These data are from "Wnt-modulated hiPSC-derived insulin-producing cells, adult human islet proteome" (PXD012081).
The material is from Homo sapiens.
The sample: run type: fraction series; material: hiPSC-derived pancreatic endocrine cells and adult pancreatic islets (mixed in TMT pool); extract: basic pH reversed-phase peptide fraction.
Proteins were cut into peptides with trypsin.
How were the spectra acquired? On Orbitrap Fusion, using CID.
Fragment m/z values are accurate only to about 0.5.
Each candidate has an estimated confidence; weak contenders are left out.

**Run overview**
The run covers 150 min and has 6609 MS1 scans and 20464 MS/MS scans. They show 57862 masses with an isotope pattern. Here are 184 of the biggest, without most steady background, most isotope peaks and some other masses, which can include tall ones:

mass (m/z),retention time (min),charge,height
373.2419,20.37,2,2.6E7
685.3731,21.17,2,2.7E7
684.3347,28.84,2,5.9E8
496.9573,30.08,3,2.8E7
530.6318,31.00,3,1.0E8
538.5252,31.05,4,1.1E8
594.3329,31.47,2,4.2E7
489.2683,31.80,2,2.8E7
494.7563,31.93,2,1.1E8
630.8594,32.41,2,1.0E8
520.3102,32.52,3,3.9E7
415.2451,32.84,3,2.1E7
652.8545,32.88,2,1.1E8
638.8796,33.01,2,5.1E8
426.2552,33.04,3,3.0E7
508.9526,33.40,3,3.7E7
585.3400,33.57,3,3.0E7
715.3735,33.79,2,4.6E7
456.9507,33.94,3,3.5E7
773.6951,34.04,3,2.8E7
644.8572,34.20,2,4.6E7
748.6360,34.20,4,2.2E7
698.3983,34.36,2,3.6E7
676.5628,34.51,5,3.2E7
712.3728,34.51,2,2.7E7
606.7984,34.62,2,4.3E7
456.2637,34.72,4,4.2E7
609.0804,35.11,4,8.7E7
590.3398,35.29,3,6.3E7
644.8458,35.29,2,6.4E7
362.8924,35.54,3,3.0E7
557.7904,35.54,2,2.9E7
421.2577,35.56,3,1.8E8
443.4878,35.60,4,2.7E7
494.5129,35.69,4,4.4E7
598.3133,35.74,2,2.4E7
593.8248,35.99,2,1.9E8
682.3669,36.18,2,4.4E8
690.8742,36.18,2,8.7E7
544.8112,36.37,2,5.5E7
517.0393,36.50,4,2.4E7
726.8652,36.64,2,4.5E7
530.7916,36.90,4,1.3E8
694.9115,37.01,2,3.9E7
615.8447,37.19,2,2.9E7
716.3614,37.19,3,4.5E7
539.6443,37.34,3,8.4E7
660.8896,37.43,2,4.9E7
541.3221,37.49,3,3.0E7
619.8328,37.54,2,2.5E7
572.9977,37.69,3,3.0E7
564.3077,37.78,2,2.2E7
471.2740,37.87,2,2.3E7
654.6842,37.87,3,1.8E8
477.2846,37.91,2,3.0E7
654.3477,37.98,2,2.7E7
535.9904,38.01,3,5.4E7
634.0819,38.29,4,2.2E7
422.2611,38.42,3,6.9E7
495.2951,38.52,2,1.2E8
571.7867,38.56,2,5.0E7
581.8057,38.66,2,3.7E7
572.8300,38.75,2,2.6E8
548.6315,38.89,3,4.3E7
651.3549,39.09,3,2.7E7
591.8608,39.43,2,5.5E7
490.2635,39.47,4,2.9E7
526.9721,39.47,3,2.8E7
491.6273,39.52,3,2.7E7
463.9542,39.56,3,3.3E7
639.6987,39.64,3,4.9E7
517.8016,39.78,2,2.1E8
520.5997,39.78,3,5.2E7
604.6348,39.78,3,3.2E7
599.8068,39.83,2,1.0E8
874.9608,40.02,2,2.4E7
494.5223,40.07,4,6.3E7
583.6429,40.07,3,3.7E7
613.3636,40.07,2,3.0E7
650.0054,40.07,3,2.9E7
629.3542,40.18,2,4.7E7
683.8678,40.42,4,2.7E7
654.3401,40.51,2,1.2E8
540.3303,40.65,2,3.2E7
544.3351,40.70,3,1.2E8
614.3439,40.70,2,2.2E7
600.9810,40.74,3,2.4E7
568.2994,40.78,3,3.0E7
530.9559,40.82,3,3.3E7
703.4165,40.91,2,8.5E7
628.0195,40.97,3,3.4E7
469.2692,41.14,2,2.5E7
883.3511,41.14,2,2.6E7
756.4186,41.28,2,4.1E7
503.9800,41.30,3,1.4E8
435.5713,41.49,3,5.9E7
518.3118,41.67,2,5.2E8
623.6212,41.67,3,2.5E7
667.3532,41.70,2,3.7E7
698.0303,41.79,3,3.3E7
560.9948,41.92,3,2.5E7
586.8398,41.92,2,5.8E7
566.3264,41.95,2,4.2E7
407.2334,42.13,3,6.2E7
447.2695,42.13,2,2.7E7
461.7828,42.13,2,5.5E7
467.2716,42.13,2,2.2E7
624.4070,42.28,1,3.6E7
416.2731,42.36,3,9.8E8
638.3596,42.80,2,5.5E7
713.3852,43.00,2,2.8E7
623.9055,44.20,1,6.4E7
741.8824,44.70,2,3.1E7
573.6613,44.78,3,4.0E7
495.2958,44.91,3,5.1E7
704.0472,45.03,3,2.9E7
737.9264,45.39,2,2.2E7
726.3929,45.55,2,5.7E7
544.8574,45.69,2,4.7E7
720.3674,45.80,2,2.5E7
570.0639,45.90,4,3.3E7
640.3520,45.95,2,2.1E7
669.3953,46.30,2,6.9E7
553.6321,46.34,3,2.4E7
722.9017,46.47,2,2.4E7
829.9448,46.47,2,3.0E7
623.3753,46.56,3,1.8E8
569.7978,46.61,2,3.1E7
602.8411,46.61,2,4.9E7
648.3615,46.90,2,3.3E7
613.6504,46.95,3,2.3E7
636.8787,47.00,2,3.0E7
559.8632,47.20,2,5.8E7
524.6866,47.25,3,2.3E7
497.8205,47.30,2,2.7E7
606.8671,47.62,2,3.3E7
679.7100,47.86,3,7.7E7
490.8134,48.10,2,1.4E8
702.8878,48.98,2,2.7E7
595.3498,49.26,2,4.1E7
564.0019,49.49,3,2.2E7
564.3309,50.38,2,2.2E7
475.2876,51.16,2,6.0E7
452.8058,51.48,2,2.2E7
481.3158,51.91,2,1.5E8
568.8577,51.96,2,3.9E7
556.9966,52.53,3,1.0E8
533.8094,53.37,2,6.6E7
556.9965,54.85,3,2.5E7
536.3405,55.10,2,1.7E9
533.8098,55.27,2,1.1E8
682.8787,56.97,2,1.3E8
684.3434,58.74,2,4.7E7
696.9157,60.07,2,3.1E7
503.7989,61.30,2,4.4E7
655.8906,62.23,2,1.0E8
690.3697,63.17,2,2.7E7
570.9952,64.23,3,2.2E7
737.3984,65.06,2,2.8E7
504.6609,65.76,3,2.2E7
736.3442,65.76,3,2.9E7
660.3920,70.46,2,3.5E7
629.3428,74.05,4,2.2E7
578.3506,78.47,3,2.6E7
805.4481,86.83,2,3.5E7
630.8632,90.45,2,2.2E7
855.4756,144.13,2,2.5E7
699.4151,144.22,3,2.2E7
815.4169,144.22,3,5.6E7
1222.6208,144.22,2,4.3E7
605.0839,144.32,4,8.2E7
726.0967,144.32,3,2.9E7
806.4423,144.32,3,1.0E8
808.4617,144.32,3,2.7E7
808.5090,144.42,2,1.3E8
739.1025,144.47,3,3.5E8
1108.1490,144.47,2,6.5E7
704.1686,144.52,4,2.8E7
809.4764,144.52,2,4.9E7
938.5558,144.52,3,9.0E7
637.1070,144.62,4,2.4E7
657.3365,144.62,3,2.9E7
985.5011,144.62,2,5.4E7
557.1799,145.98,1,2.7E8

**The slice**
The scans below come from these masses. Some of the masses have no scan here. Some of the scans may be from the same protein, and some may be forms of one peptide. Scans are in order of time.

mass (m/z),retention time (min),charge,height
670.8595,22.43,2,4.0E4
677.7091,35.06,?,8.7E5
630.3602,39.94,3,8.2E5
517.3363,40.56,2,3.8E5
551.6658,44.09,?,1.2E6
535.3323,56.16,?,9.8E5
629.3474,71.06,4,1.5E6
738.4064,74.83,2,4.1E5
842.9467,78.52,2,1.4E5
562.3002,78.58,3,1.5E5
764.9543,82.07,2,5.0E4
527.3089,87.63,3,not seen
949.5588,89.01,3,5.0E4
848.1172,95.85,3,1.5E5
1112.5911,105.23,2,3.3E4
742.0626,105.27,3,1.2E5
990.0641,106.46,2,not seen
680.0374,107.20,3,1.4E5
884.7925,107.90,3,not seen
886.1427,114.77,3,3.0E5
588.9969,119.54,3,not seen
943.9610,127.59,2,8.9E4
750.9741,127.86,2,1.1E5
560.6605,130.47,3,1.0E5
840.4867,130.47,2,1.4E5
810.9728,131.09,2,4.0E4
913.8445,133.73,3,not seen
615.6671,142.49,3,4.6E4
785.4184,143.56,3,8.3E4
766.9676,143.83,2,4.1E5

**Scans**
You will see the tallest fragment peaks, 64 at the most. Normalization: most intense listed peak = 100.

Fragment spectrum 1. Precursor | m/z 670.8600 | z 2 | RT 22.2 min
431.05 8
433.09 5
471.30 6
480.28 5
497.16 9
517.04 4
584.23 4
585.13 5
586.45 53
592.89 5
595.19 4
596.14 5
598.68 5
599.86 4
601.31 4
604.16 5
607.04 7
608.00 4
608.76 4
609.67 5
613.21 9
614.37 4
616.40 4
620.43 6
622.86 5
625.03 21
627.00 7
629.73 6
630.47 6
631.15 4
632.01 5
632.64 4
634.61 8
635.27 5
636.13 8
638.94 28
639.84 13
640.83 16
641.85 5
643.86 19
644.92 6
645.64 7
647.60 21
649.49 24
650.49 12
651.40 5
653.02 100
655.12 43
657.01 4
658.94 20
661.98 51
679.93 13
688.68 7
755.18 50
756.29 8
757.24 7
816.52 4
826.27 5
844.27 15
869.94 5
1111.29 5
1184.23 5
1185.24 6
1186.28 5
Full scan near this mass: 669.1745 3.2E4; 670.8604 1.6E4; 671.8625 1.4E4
Candidate peptides:
#1 [TMT6plex]-GALDGNSPPQR (fairly confident, 90%)
Source protein: Hephaestin (HEPH, Q9BQS7)
Ion assignments: 471.30 (b3), 497.16 (y4), 584.23 (y5), 661.98 (parent-H2O++), 755.18 (y7), 756.29 (y7 iso1), 826.27 (b7-H2O), 844.27 (b7)

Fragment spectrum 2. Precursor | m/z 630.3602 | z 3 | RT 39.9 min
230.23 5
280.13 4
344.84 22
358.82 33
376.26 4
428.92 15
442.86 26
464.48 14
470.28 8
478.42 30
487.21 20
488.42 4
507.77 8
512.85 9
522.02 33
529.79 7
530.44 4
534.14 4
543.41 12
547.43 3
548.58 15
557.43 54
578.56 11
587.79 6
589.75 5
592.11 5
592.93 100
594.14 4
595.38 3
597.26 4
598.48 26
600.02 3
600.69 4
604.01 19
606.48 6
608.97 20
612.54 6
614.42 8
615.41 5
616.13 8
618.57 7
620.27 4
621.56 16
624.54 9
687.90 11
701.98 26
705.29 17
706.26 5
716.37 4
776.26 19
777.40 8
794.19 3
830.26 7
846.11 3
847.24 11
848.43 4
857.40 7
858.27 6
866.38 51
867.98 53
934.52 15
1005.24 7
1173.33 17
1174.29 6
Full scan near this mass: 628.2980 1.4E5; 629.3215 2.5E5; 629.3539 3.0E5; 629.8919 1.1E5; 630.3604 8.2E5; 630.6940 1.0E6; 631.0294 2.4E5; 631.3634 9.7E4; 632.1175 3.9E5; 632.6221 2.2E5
Candidate peptides:
#1 [TMT6plex]-K[TMT6plex]EPAASAAAFPSQR (confident, 99%)
Source protein: Zinc finger protein 281 (ZNF281, Q9Y2X9)
Ion assignments: 358.82 (b2++), 442.86 (b4++), 470.28 (y4-NH3), 478.42 (b5++), 487.21 (y4), 522.02 (b6++), 548.58 (b7-H2O++ or b7-NH3++), 557.43 (b7++), 592.93 (b8++), 616.13 (y5-H2O), 624.54 (parent-H2O+++), 701.98 (b10++), 705.29 (y6), 706.26 (y6 iso1), 716.37 (b2), 776.26 (y7), 777.40 (y7 iso1), 847.24 (y8), 848.43 (y8 iso1), 866.38 (b4-H2O), 934.52 (y9), 1005.24 (y10), 1173.33 (y12), 1174.29 (y12 iso1)

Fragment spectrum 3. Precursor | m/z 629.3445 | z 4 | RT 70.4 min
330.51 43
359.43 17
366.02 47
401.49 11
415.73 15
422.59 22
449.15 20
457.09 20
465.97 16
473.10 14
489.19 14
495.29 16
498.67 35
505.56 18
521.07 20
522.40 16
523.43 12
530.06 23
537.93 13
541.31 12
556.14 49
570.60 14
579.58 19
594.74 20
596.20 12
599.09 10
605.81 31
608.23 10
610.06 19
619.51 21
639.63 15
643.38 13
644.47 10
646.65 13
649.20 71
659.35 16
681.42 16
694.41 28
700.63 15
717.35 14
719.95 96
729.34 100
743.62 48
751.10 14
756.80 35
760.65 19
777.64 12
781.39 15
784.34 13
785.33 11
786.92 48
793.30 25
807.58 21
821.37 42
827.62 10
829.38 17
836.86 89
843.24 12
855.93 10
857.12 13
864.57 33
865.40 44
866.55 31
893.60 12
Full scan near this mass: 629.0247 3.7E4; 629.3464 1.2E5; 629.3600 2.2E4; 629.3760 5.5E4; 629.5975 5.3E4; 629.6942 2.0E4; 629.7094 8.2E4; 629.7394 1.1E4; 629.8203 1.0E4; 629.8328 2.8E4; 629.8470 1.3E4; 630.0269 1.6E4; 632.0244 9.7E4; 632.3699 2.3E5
Candidate peptides:
#1 [TMT6plex]-YEHALSQC[Carbamidomethyl]SVDVYK[TMT6plex]K[TMT6plex] (confident, 98%)
Source protein: Dynactin subunit 1 (DCTN1, Q14203)
Ion assignments: 330.51 (b3++), 366.02 (b4++), 465.97 (b6++), 522.40 (b2), 530.06 (b7++), 556.14 (y5++), 610.06 (b8++), 649.20 (y7++), 659.35 (b3), 729.34 (y8++), 760.65 (b11++), 836.86 (y10++)

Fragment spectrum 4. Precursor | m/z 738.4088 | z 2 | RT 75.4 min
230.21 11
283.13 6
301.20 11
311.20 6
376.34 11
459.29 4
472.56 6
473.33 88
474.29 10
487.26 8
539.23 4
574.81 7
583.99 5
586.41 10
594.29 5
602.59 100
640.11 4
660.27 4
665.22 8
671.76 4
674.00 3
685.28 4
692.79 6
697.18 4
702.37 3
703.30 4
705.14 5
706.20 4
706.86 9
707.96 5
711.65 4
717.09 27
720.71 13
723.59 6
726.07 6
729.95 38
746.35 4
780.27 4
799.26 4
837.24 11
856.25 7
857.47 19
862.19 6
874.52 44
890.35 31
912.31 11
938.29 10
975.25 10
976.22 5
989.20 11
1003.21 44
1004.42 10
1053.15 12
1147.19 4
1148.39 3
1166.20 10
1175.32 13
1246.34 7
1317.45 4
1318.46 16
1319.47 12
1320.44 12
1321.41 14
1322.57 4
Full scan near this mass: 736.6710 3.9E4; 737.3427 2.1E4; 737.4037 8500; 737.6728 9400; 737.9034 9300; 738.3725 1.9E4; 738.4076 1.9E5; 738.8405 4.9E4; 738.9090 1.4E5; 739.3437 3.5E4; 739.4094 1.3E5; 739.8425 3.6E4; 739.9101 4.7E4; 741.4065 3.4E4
Candidate peptides:
#1 [TMT6plex]-AWDQC[Carbamidomethyl]IPK[TMT6plex] (confident, 99%)
Source protein: P2X purinoceptor 3 (P2RX3, P56373)
Ion assignments: 301.20 (b1), 376.34 (y1), 459.29 (a2), 473.33 (y2), 474.29 (y2 iso1), 487.26 (b2), 586.41 (y3), 602.59 (b3), 702.37 (a4), 746.35 (y4), 857.47 (y5-NH3), 874.52 (y5), 890.35 (b5), 1003.21 (b6), 1175.32 (y7)

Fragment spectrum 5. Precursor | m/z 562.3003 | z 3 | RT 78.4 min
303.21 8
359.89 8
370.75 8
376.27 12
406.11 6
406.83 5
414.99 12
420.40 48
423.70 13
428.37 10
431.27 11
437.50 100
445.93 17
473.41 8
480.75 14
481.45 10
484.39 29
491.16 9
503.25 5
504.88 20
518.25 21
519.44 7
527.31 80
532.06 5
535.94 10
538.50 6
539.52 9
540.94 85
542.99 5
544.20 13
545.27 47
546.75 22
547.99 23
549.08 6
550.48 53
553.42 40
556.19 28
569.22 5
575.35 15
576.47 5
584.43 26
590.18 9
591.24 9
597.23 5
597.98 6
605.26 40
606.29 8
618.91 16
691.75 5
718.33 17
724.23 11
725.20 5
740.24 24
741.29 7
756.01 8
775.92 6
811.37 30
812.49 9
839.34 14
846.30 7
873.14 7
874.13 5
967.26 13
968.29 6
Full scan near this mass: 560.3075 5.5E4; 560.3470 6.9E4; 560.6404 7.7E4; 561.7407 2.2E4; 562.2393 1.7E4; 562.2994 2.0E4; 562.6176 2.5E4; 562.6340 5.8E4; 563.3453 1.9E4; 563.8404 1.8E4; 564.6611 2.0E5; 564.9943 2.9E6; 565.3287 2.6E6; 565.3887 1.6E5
Candidate peptides:
#1 [TMT6plex]-YFEAVQLSSQQR (fairly confident, 90%)
Source protein: E3 ubiquitin-protein ligase UBR1 (UBR1, Q8IWV7)
Ion assignments: 303.21 (y2 or y5++), 359.89 (y6++), 420.40 (b5++), 423.70 (y7++), 431.27 (y3), 473.41 (y8++), 484.39 (b6++), 518.25 (y4), 519.44 (y4 iso1), 540.94 (b7++), 556.19 (parent-H2O+++), 575.35 (b8-H2O++), 584.43 (b8++), 605.26 (y5), 606.29 (y5 iso1), 618.91 (b9-H2O++), 691.75 (b10++), 718.33 (y6), 740.24 (b4), 741.29 (b4 iso1), 756.01 (b11++), 811.37 (a5), 839.34 (b5), 846.30 (y7)

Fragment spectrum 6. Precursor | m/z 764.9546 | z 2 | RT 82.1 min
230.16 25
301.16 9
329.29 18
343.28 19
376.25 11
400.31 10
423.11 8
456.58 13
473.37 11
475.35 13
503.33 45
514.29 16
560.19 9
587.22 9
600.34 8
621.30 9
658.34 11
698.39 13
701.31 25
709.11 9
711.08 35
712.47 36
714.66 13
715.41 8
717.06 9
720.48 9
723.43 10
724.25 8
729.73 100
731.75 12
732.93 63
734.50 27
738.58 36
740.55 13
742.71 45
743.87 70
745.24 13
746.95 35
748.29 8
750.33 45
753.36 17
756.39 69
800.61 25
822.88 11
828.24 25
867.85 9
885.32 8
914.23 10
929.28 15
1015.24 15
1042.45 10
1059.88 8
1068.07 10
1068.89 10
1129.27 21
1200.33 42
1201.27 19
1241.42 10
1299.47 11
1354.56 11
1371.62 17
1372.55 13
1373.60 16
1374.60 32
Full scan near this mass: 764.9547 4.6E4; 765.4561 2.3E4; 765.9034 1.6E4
Candidate peptides:
#1 [TMT6plex]-VANTNVTLQALR (confident, 99%)
Source protein: Sal-like protein 4 (SALL4, Q9UJQ4)
Ion assignments: 301.16 (a1), 329.29 (b1), 400.31 (b2), 514.29 (b3), 587.22 (a4), 600.34 (y5), 701.31 (y6 or a5), 828.24 (b6), 914.23 (y8), 929.28 (b7), 1015.24 (y9), 1042.45 (b8), 1200.33 (y11), 1201.27 (y11 iso1), 1241.42 (b10), 1354.56 (b11)

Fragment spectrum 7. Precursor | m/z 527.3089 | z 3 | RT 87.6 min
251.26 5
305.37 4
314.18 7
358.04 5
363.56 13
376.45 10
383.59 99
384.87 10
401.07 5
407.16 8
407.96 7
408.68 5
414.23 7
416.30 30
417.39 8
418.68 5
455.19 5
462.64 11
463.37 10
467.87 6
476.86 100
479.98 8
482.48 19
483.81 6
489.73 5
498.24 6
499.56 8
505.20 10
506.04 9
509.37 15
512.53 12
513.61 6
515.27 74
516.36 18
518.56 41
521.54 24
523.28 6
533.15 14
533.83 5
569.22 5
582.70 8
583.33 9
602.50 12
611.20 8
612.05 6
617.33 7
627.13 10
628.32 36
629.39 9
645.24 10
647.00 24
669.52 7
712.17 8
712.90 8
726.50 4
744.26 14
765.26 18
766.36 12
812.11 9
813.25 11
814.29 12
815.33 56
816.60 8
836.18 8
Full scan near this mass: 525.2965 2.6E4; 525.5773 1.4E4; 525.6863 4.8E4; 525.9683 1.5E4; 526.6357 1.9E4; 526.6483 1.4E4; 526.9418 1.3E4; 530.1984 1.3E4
Candidate peptides:
#1 [TMT6plex]-ENATVAHLVGALR (confident, 99%)
Source protein: FAS-associated death domain protein (FADD, Q13158)
Ion assignments: 383.59 (y7++), 416.30 (y4), 417.39 (y4 iso1), 418.68 (y8++), 455.19 (b2-H2O), 476.86 (b7++), 498.24 (y5-NH3), 515.27 (y5), 516.36 (y5 iso1), 518.56 (y10++), 521.54 (parent-H2O+++), 533.15 (b8++), 582.70 (b9++), 611.20 (y12++ or b10++), 628.32 (y6), 629.39 (y6 iso1), 645.24 (b4), 647.00 (b11++), 744.26 (b5), 815.33 (b6)

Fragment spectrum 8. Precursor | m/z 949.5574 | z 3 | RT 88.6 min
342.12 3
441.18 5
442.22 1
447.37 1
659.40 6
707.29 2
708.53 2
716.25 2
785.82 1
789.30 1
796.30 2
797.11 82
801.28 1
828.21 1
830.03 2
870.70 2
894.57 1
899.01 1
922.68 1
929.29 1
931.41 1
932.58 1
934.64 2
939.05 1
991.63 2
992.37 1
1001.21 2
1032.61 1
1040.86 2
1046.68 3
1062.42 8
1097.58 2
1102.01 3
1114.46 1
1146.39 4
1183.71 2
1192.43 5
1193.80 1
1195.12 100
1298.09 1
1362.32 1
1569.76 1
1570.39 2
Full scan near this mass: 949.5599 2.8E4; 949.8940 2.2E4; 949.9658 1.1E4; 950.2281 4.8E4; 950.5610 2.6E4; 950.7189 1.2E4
Candidate peptides:
#1 [Acetyl]-SETVPPAPAASAAPEK[TMT6plex]PLAGK[TMT6plex]K[TMT6plex] (fairly confident, 90%)
Source protein: Histone H1.1 (H1-1, Q02539)
Ion assignments: 342.12 (b3-H2O), 441.18 (b4-H2O), 442.22 (b4-H2O iso1), 707.29 (b7-NH3), 797.11 (y18+++), 1062.42 (y15++), 1097.58 (y16++), 1146.39 (y17++), 1192.43 (b13), 1195.12 (y18++)

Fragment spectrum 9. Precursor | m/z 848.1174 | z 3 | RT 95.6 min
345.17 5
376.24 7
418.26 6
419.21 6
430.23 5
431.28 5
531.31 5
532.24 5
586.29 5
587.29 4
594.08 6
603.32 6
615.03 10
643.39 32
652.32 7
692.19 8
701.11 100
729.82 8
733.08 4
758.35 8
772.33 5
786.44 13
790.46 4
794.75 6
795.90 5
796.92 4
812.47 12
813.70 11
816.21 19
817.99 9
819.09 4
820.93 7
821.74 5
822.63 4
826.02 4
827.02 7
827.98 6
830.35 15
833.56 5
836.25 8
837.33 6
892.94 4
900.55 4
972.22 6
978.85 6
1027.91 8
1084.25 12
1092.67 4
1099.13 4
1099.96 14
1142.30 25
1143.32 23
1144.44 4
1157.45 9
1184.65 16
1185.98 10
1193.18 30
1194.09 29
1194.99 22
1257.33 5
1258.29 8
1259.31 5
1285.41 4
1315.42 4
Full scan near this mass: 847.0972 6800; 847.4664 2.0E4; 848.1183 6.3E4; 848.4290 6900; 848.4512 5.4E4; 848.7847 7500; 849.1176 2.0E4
Candidate peptides:
#1 [TMT6plex]-DNQGNLK[TMT6plex]GDGLC[Carbamidomethyl]C[Carbamidomethyl]YLK[TMT6plex] (confident, 99%)
Source protein: 17S U2 SnRNP complex component HTATSF1 (HTATSF1, O43719)
Ion assignments: 345.17 (b1), 376.24 (y1), 431.28 (a2), 615.03 (b7++), 643.39 (b8++), 652.32 (y3), 701.11 (b9++), 758.35 (b5), 812.47 (y4), 836.25 (y10++), 892.94 (y11++), 1084.25 (b15++), 1099.96 (y15++), 1142.30 (y7)

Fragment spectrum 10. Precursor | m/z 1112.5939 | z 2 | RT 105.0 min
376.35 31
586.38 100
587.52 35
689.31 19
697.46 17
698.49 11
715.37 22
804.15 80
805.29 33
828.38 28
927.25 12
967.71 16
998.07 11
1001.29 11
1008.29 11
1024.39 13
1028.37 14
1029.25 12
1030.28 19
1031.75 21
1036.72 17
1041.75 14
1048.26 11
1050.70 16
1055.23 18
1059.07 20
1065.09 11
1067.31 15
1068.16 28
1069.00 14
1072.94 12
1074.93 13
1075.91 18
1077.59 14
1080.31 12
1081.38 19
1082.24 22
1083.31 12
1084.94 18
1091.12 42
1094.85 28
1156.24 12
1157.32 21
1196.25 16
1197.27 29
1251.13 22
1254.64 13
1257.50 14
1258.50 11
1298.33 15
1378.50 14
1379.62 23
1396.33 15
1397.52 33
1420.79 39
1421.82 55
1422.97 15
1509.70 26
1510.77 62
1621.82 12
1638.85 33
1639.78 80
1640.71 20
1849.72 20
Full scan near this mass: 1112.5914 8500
Candidate peptides:
#1 [TMT6plex]-SEGGEDYTGATVIEPLK[TMT6plex] (confident, 99%)
Source protein: DNA polymerase delta catalytic subunit (POLD1, P28340)
Ion assignments: 376.35 (y1), 586.38 (y3), 587.52 (y3 iso1), 689.31 (b5), 697.46 (y4-H2O), 715.37 (y4), 804.15 (b6), 805.29 (b6 iso1), 828.38 (y5), 1257.50 (y10), 1258.50 (y10 iso1), 1378.50 (b12-H2O), 1420.79 (y11), 1509.70 (b13), 1638.85 (b14)

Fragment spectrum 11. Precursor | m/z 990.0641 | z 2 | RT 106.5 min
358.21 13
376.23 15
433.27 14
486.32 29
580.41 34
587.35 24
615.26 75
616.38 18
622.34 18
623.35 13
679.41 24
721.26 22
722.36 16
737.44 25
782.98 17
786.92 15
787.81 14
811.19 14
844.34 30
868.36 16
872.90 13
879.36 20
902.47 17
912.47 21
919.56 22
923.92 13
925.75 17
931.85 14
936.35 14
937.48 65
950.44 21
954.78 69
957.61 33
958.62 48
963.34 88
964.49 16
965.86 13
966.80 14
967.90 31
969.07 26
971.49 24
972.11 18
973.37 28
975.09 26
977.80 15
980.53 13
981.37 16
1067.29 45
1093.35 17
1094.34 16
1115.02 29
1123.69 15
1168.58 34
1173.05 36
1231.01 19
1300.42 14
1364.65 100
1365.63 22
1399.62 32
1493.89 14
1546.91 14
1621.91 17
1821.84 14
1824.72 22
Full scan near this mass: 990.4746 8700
Candidate peptides:
#1 [TMT6plex]-QQEPVTSTSLVFGK[TMT6plex] (confident, 99%)
Source protein: Nuclear pore complex protein Nup153 (NUP153, P49790)
Ion assignments: 358.21 (b1 or y1-H2O), 376.23 (y1), 433.27 (y2), 486.32 (b2), 580.41 (y3), 587.35 (a3), 615.26 (b3), 616.38 (b3 iso1), 679.41 (y4), 811.19 (b5), 879.36 (y6), 912.47 (b6), 971.49 (a7), 980.53 (y7), 1067.29 (y8), 1168.58 (y9), 1364.65 (y11), 1365.63 (y11 iso1), 1399.62 (b11), 1493.89 (y12), 1546.91 (b12), 1621.91 (y13)

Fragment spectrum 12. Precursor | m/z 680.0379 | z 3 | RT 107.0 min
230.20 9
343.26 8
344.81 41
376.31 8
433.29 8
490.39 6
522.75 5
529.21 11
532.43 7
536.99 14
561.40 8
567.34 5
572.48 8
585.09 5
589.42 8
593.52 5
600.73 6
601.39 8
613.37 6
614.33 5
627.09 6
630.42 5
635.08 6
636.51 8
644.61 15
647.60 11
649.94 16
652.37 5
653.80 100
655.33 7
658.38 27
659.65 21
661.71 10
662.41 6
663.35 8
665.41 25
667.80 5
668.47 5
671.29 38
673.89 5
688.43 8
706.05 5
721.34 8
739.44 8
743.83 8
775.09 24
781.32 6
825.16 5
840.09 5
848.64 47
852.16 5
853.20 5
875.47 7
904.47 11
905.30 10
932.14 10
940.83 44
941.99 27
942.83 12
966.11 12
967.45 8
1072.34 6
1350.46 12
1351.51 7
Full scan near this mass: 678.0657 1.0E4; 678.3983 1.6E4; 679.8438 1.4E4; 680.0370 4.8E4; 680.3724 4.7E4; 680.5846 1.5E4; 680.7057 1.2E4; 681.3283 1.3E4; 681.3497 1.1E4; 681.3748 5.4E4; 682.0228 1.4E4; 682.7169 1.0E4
Candidate peptides:
#1 [TMT6plex]-LFAC[Carbamidomethyl]MNPATDVGK[TMT6plex]R (confident, 99%)
Source protein: Midasin (MDN1, Q9NU22)
Ion assignments: 343.26 (b1), 344.81 (y4++), 536.99 (y8++), 561.40 (b3), 589.42 (y3), 659.65 (y10++), 671.29 (y4-NH3), 688.43 (y4), 721.34 (b4), 739.44 (y11++), 775.09 (y12++), 848.64 (y13++), 852.16 (b5), 904.47 (y6), 932.14 (b13++), 966.11 (b6), 1072.34 (y8), 1350.46 (b10), 1351.51 (b10 iso1)

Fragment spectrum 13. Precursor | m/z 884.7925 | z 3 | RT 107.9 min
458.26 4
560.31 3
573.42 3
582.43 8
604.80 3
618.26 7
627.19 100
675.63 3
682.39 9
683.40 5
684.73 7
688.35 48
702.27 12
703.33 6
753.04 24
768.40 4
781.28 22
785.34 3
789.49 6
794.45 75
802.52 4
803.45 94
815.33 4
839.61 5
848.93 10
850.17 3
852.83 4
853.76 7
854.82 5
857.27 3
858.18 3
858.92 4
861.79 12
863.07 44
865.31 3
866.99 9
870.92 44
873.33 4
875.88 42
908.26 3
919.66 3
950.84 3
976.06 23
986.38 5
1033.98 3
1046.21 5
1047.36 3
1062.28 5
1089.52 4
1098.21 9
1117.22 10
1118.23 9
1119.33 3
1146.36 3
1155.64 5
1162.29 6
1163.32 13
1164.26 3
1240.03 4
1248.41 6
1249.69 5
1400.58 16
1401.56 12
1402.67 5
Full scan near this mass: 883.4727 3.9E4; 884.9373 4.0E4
Candidate peptides:
#1 [TMT6plex]-LDEDLC[Carbamidomethyl]AAPAN[Deamidated]GGNVSRPPVTLR (fairly confident, 95%)
Source protein: Poly(rC)-binding protein 4 (PCBP4, P57723)
Ion assignments: 458.26 (b2), 627.19 (y12++), 682.39 (y6), 683.40 (y6 iso1), 702.27 (b4), 703.33 (b4 iso1), 768.40 (y15++), 803.45 (y16++), 815.33 (b5), 839.61 (y17++), 919.66 (y18++), 976.06 (y19++), 1098.21 (y21++), 1155.64 (y22++), 1400.58 (b11), 1401.56 (b11 iso1)

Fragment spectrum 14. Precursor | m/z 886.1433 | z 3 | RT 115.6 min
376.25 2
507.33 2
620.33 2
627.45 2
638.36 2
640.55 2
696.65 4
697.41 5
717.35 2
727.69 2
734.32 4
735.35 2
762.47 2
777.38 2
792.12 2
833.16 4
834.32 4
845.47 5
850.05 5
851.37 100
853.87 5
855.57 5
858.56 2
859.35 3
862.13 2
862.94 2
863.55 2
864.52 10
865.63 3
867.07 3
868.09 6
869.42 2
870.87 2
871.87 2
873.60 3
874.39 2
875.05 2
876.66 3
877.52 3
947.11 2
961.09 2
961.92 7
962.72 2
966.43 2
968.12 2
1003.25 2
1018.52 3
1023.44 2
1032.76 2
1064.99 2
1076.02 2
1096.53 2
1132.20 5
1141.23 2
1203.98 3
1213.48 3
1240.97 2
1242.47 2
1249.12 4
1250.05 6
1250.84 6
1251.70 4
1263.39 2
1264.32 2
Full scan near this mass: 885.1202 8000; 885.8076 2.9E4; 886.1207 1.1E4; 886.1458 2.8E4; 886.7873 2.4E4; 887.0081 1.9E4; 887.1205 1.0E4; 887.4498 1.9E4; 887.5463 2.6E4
Candidate peptides:
#1 [TMT6plex]-YNINPVSMDIC[Carbamidomethyl]K[TMT6plex]QEEK[TMT6plex] picked at isotope +1 (fairly confident, 90%)
Source protein: Alpha-aminoadipic semialdehyde synthase, mitochondrial (AASS, Q9UDR5)
Ion assignments: 376.25 (y1), 734.32 (b4), 735.35 (b4 iso1), 863.55 (y10++), 1018.52 (y13++)

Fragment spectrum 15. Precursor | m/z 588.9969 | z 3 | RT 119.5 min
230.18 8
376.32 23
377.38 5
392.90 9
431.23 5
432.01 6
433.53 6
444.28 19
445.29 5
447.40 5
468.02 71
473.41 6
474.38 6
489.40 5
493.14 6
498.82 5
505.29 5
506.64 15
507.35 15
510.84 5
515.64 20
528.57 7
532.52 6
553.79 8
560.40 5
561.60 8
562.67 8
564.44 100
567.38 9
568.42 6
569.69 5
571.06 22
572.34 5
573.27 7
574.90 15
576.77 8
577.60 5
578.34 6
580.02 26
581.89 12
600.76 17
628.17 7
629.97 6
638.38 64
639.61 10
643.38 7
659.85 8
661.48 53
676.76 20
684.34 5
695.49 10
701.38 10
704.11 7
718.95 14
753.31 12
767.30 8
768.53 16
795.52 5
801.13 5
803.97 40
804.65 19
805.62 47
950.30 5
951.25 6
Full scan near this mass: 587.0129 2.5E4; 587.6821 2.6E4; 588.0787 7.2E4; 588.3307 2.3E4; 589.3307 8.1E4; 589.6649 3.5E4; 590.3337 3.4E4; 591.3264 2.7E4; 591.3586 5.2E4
Candidate peptides:
#1 [TMT6plex]-VDALRVEDMMK[TMT6plex] (confident, 99%)
Source protein: Superkiller complex protein 2 (SKIC2, Q15477)
Ion assignments: 376.32 (y1), 392.90 (b5++), 444.28 (b2), 445.29 (b2 iso1), 506.64 (b7++), 507.35 (y2), 564.44 (b8++), 629.97 (b9++), 638.38 (y3), 661.48 (y9++), 695.49 (b10++), 718.95 (y10++), 753.31 (y4)

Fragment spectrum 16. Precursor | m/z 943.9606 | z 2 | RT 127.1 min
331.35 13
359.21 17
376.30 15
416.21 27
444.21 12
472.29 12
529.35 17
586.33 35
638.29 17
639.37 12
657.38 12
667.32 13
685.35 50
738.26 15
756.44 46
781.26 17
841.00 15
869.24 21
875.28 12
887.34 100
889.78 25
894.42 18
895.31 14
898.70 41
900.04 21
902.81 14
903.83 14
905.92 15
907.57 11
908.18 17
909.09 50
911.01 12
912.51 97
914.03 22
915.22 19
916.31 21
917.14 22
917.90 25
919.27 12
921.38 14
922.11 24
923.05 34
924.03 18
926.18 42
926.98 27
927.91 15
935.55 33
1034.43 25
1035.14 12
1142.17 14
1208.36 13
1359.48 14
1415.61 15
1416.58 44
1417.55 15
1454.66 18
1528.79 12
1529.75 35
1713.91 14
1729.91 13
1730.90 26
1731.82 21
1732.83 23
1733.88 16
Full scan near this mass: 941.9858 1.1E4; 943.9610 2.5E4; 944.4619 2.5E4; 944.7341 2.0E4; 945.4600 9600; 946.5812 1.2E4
Candidate peptides:
#1 [TMT6plex]-EIGGC[Carbamidomethyl]C[Carbamidomethyl]SLTVFC[Carbamidomethyl]VR (fairly confident, 90%)
Source protein: Leucine-rich repeat-containing protein 1 (LRRC1, Q9BTT6)
Ion assignments: 331.35 (a1), 359.21 (b1), 416.21 (y3-H2O), 444.21 (a2), 472.29 (b2), 529.35 (b3), 586.33 (b4), 781.26 (y6), 894.42 (y7), 1415.61 (y12), 1528.79 (y13)

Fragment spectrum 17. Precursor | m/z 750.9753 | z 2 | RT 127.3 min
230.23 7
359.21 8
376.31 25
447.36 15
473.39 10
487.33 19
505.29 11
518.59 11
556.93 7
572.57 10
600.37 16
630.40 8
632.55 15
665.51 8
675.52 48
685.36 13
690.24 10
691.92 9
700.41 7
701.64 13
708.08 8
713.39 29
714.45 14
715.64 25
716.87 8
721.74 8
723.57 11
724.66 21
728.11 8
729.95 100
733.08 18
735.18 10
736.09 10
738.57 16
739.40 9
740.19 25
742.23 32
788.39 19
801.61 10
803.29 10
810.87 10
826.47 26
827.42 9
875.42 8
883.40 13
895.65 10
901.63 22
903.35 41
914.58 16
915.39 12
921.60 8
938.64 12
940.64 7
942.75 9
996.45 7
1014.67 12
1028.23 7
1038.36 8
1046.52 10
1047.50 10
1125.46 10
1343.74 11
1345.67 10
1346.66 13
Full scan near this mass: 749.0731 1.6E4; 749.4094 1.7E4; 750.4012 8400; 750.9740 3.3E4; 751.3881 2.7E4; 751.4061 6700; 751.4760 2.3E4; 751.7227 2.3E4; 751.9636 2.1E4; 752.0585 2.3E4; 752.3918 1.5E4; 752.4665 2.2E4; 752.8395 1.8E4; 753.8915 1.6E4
Candidate peptides:
#1 [TMT6plex]-EQILIGLEK[TMT6plex] (confident, 99%)
Source protein: Terminal uridylyltransferase 4 (TUT4, Q5TAX3)
Ion assignments: 376.31 (y1), 487.33 (b2), 505.29 (y2), 600.37 (b3), 675.52 (y4), 713.39 (b4), 714.45 (b4 iso1), 742.23 (parent-H2O++), 788.39 (y5), 826.47 (b5), 827.42 (b5 iso1), 883.40 (b6), 901.63 (y6), 1014.67 (y7)

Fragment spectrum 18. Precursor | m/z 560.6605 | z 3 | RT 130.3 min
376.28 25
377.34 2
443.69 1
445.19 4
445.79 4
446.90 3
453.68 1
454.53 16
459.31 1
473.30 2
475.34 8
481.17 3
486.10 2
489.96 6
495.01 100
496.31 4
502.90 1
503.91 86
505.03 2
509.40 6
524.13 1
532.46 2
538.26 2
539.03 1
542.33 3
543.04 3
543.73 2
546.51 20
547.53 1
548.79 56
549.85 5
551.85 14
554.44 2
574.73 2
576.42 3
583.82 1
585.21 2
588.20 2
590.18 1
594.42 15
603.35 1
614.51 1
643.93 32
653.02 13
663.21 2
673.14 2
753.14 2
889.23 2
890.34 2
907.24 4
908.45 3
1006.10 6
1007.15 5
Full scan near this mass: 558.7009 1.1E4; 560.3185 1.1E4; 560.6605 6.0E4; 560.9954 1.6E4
Candidate peptides:
#1 [TMT6plex]-EALMTELSTVK[TMT6plex] (fairly confident, 95%)
Source protein: Early endosome antigen 1 (EEA1, Q15075)
Ion assignments: 376.28 (y1), 377.34 (y1 iso1), 475.34 (y2), 495.01 (y7-H2O++), 503.91 (y7++), 509.40 (b7++), 576.42 (y3), 594.42 (b9-H2O++), 643.93 (b10-H2O++), 653.02 (b10++)

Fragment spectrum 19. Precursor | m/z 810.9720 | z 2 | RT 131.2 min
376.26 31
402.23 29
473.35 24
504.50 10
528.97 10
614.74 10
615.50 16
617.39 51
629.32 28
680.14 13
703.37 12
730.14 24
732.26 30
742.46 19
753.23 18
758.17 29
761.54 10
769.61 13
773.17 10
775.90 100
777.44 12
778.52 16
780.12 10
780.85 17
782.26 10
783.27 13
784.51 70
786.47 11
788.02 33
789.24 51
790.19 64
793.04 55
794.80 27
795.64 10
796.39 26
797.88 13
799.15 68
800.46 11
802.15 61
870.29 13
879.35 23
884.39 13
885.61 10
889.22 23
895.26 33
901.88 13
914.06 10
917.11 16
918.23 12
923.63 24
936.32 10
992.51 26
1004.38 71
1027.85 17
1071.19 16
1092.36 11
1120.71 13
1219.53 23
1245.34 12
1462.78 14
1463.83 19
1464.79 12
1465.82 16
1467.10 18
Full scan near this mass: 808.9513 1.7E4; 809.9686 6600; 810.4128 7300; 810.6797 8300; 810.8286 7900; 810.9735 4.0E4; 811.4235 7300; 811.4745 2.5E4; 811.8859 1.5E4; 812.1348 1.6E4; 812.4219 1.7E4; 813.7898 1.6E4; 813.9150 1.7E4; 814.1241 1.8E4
Candidate peptides:
#1 [TMT6plex]-GDVQLFDLQK[TMT6plex] (confident, 99%)
Source protein: Cytoplasmic dynein 2 intermediate chain 2 (DYNC2I2, Q96EX3)
Ion assignments: 376.26 (y1), 402.23 (b2), 473.35 (a3), 617.39 (y3), 629.32 (b4), 732.26 (y4), 742.46 (b5), 802.15 (parent-H2O++), 879.35 (y5), 889.22 (b6), 992.51 (y6), 1004.38 (b7), 1120.71 (y7), 1219.53 (y8)

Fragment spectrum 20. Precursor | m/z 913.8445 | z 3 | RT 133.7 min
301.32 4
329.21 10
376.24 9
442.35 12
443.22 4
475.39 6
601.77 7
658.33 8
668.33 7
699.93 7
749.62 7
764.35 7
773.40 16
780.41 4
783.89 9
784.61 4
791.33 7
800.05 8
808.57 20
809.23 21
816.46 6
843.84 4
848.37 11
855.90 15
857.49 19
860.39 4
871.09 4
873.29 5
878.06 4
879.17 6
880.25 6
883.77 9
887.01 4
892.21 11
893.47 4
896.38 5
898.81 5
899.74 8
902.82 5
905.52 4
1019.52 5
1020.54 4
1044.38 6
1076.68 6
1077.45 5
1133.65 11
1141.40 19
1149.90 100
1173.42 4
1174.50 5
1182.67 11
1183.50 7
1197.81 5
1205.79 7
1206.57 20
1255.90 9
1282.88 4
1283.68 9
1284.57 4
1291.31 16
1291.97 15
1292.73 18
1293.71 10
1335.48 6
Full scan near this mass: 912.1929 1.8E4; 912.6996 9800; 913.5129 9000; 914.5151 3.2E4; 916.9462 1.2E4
Candidate peptides:
#1 [TMT6plex]-VIPIQC[Carbamidomethyl]NIRNEEEVNNLVK[TMT6plex] (confident, 99%)
Source protein: Peroxisomal trans-2-enoyl-CoA reductase (PECR, Q9BY49)
Ion assignments: 301.32 (a1), 329.21 (b1), 376.24 (y1), 442.35 (b2), 443.22 (b2 iso1), 475.39 (y2), 780.41 (b5), 783.89 (b11++), 816.46 (y5), 848.37 (b12++), 1019.52 (b15++), 1076.68 (b16++), 1149.90 (y17++), 1182.67 (b18++), 1206.57 (y18++)

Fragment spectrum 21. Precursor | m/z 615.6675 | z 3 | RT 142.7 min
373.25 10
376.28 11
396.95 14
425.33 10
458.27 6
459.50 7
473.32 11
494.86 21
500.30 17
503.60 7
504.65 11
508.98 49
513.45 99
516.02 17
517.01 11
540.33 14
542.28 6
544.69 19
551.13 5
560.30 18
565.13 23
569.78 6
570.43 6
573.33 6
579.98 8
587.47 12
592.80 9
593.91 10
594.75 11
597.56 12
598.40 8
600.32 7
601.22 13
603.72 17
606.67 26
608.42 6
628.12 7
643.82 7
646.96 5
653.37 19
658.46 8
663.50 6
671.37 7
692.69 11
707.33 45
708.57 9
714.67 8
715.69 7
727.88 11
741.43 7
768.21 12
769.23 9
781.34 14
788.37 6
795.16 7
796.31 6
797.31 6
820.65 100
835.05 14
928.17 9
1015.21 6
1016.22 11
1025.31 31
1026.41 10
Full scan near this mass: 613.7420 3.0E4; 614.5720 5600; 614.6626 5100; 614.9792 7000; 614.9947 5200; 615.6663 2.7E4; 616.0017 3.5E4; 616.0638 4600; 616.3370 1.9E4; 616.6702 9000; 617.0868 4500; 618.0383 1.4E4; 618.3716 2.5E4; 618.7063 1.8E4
Candidate peptides:
#1 [TMT6plex]-ENSFLPFQIDHIR (confident, 99%)
Source protein: Dual specificity protein kinase CLK4 (CLK4, Q9HAZ1)
Ion assignments: 425.33 (y3), 459.50 (b6++), 473.32 (b2), 513.45 (y8++), 540.33 (y4), 542.28 (b3-H2O), 560.30 (b3), 569.78 (y9++), 653.37 (y5), 707.33 (b4), 781.34 (y6)

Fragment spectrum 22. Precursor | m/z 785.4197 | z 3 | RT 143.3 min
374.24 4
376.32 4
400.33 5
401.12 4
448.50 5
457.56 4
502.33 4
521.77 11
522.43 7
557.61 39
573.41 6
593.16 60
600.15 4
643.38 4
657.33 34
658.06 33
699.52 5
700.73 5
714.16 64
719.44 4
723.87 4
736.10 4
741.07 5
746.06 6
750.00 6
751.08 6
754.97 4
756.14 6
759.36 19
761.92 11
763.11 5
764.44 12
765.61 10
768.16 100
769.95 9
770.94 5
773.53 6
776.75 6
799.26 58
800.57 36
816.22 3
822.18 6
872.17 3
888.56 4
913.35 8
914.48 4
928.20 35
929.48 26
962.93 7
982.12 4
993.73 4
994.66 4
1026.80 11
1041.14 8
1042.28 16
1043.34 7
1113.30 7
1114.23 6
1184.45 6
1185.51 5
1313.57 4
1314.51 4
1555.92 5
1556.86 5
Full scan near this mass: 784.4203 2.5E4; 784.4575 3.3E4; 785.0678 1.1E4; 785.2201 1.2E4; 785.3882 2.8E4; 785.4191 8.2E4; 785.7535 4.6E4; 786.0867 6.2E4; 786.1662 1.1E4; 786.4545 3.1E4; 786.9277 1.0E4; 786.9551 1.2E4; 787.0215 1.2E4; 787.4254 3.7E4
Candidate peptides:
#1 [TMT6plex]-LELQSLEAAEIEPEAQAQR (confident, 99%)
Source protein: Serine/threonine-protein kinase 11-interacting protein (STK11IP, Q8N1F8)
Ion assignments: 593.16 (b9++), 657.33 (b10++), 714.16 (b11++), 799.26 (y7), 913.35 (b6), 914.48 (b6 iso1), 928.20 (y8), 1026.80 (b17++), 1041.14 (y9), 1042.28 (b7), 1043.34 (b7 iso1), 1113.30 (b8), 1114.23 (b8 iso1), 1184.45 (b9), 1185.51 (b9 iso1), 1313.57 (b10), 1314.51 (b10 iso1)

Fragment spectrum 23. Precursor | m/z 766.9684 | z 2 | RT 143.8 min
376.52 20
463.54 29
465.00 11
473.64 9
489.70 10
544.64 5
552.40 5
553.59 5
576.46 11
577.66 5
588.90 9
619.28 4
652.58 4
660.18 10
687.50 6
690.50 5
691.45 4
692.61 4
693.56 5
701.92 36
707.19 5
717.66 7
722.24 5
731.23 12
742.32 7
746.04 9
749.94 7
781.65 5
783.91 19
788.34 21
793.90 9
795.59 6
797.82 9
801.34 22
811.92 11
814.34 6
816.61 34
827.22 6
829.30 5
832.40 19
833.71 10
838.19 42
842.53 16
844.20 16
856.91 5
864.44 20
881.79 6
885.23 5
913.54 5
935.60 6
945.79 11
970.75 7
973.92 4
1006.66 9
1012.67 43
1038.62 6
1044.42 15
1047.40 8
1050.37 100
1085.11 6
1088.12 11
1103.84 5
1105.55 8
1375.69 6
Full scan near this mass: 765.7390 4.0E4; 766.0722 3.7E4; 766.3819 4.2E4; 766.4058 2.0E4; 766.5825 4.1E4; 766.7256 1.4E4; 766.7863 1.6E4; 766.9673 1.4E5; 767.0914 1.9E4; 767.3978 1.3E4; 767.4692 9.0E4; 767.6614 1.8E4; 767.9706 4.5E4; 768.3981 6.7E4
Candidate peptides:
#1 [TMT6plex]-ASSLEDLVLK[TMT6plex] (confident, 99%)
Source protein: Superkiller complex protein 2 (SKIC2, Q15477)
Ion assignments: 376.52 (y1), 473.64 (y6++), 489.70 (y2), 701.92 (y4), 717.66 (b5), 816.61 (y5), 832.40 (b6), 945.79 (y6 or b7)

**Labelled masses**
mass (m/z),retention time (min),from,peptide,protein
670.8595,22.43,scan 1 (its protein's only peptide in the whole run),[TMT6plex]-GALDGNSPPQR,HEPH (rests on one peptide)
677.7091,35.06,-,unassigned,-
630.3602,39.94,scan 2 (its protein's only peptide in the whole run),[TMT6plex]-K[TMT6plex]EPAASAAAFPSQR,ZNF281 (rests on one peptide)
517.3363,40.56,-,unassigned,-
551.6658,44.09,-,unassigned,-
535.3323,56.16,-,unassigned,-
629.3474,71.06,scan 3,[TMT6plex]-YEHALSQC[Carbamidomethyl]SVDVYK[TMT6plex]K[TMT6plex],DCTN1
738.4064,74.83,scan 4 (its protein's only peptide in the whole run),[TMT6plex]-AWDQC[Carbamidomethyl]IPK[TMT6plex],P2RX3 (rests on one peptide)
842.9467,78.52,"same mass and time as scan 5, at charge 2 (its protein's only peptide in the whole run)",[TMT6plex]-YFEAVQLSSQQR,UBR1 (rests on one peptide)
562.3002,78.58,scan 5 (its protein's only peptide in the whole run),[TMT6plex]-YFEAVQLSSQQR,UBR1 (rests on one peptide)
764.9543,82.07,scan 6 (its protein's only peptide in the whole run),[TMT6plex]-VANTNVTLQALR,SALL4 (rests on one peptide)
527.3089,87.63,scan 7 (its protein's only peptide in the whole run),[TMT6plex]-ENATVAHLVGALR,FADD (rests on one peptide)
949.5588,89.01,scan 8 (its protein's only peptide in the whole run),[Acetyl]-SETVPPAPAASAAPEK[TMT6plex]PLAGK[TMT6plex]K[TMT6plex],H1-1 (rests on one peptide)
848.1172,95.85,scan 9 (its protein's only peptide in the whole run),[TMT6plex]-DNQGNLK[TMT6plex]GDGLC[Carbamidomethyl]C[Carbamidomethyl]YLK[TMT6plex],HTATSF1 (rests on one peptide)
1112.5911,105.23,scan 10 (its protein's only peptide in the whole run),[TMT6plex]-SEGGEDYTGATVIEPLK[TMT6plex],POLD1 (rests on one peptide)
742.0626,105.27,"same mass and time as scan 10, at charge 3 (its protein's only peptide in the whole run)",[TMT6plex]-SEGGEDYTGATVIEPLK[TMT6plex],POLD1 (rests on one peptide)
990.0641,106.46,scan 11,[TMT6plex]-QQEPVTSTSLVFGK[TMT6plex],NUP153
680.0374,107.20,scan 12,[TMT6plex]-LFAC[Carbamidomethyl]MNPATDVGK[TMT6plex]R,MDN1
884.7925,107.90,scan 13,[TMT6plex]-LDEDLC[Carbamidomethyl]AAPAN[Deamidated]GGNVSRPPVTLR,PCBP4
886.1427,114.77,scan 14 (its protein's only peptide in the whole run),[TMT6plex]-YNINPVSMDIC[Carbamidomethyl]K[TMT6plex]QEEK[TMT6plex] picked at isotope +1,AASS (rests on one peptide)
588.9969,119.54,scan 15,[TMT6plex]-VDALRVEDMMK[TMT6plex],SKIC2
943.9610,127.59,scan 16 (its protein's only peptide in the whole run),[TMT6plex]-EIGGC[Carbamidomethyl]C[Carbamidomethyl]SLTVFC[Carbamidomethyl]VR,LRRC1 (rests on one peptide)
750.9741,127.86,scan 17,[TMT6plex]-EQILIGLEK[TMT6plex],TUT4
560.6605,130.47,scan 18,[TMT6plex]-EALMTELSTVK[TMT6plex],EEA1
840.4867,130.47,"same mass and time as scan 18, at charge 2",[TMT6plex]-EALMTELSTVK[TMT6plex],EEA1
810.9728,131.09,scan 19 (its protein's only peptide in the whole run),[TMT6plex]-GDVQLFDLQK[TMT6plex],DYNC2I2 (rests on one peptide)
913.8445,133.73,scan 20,[TMT6plex]-VIPIQC[Carbamidomethyl]NIRNEEEVNNLVK[TMT6plex],PECR
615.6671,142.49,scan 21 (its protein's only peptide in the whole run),[TMT6plex]-ENSFLPFQIDHIR,CLK4 (rests on one peptide)
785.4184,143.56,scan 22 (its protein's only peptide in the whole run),[TMT6plex]-LELQSLEAAEIEPEAQAQR,STK11IP (rests on one peptide)
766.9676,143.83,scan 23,[TMT6plex]-ASSLEDLVLK[TMT6plex],SKIC2

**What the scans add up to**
- Scans 15 and 23: 2 peptides of Superkiller complex protein 2 (SKIC2, Q15477). These scans cover residues 254-263 and 757-767 of its 1246 residues.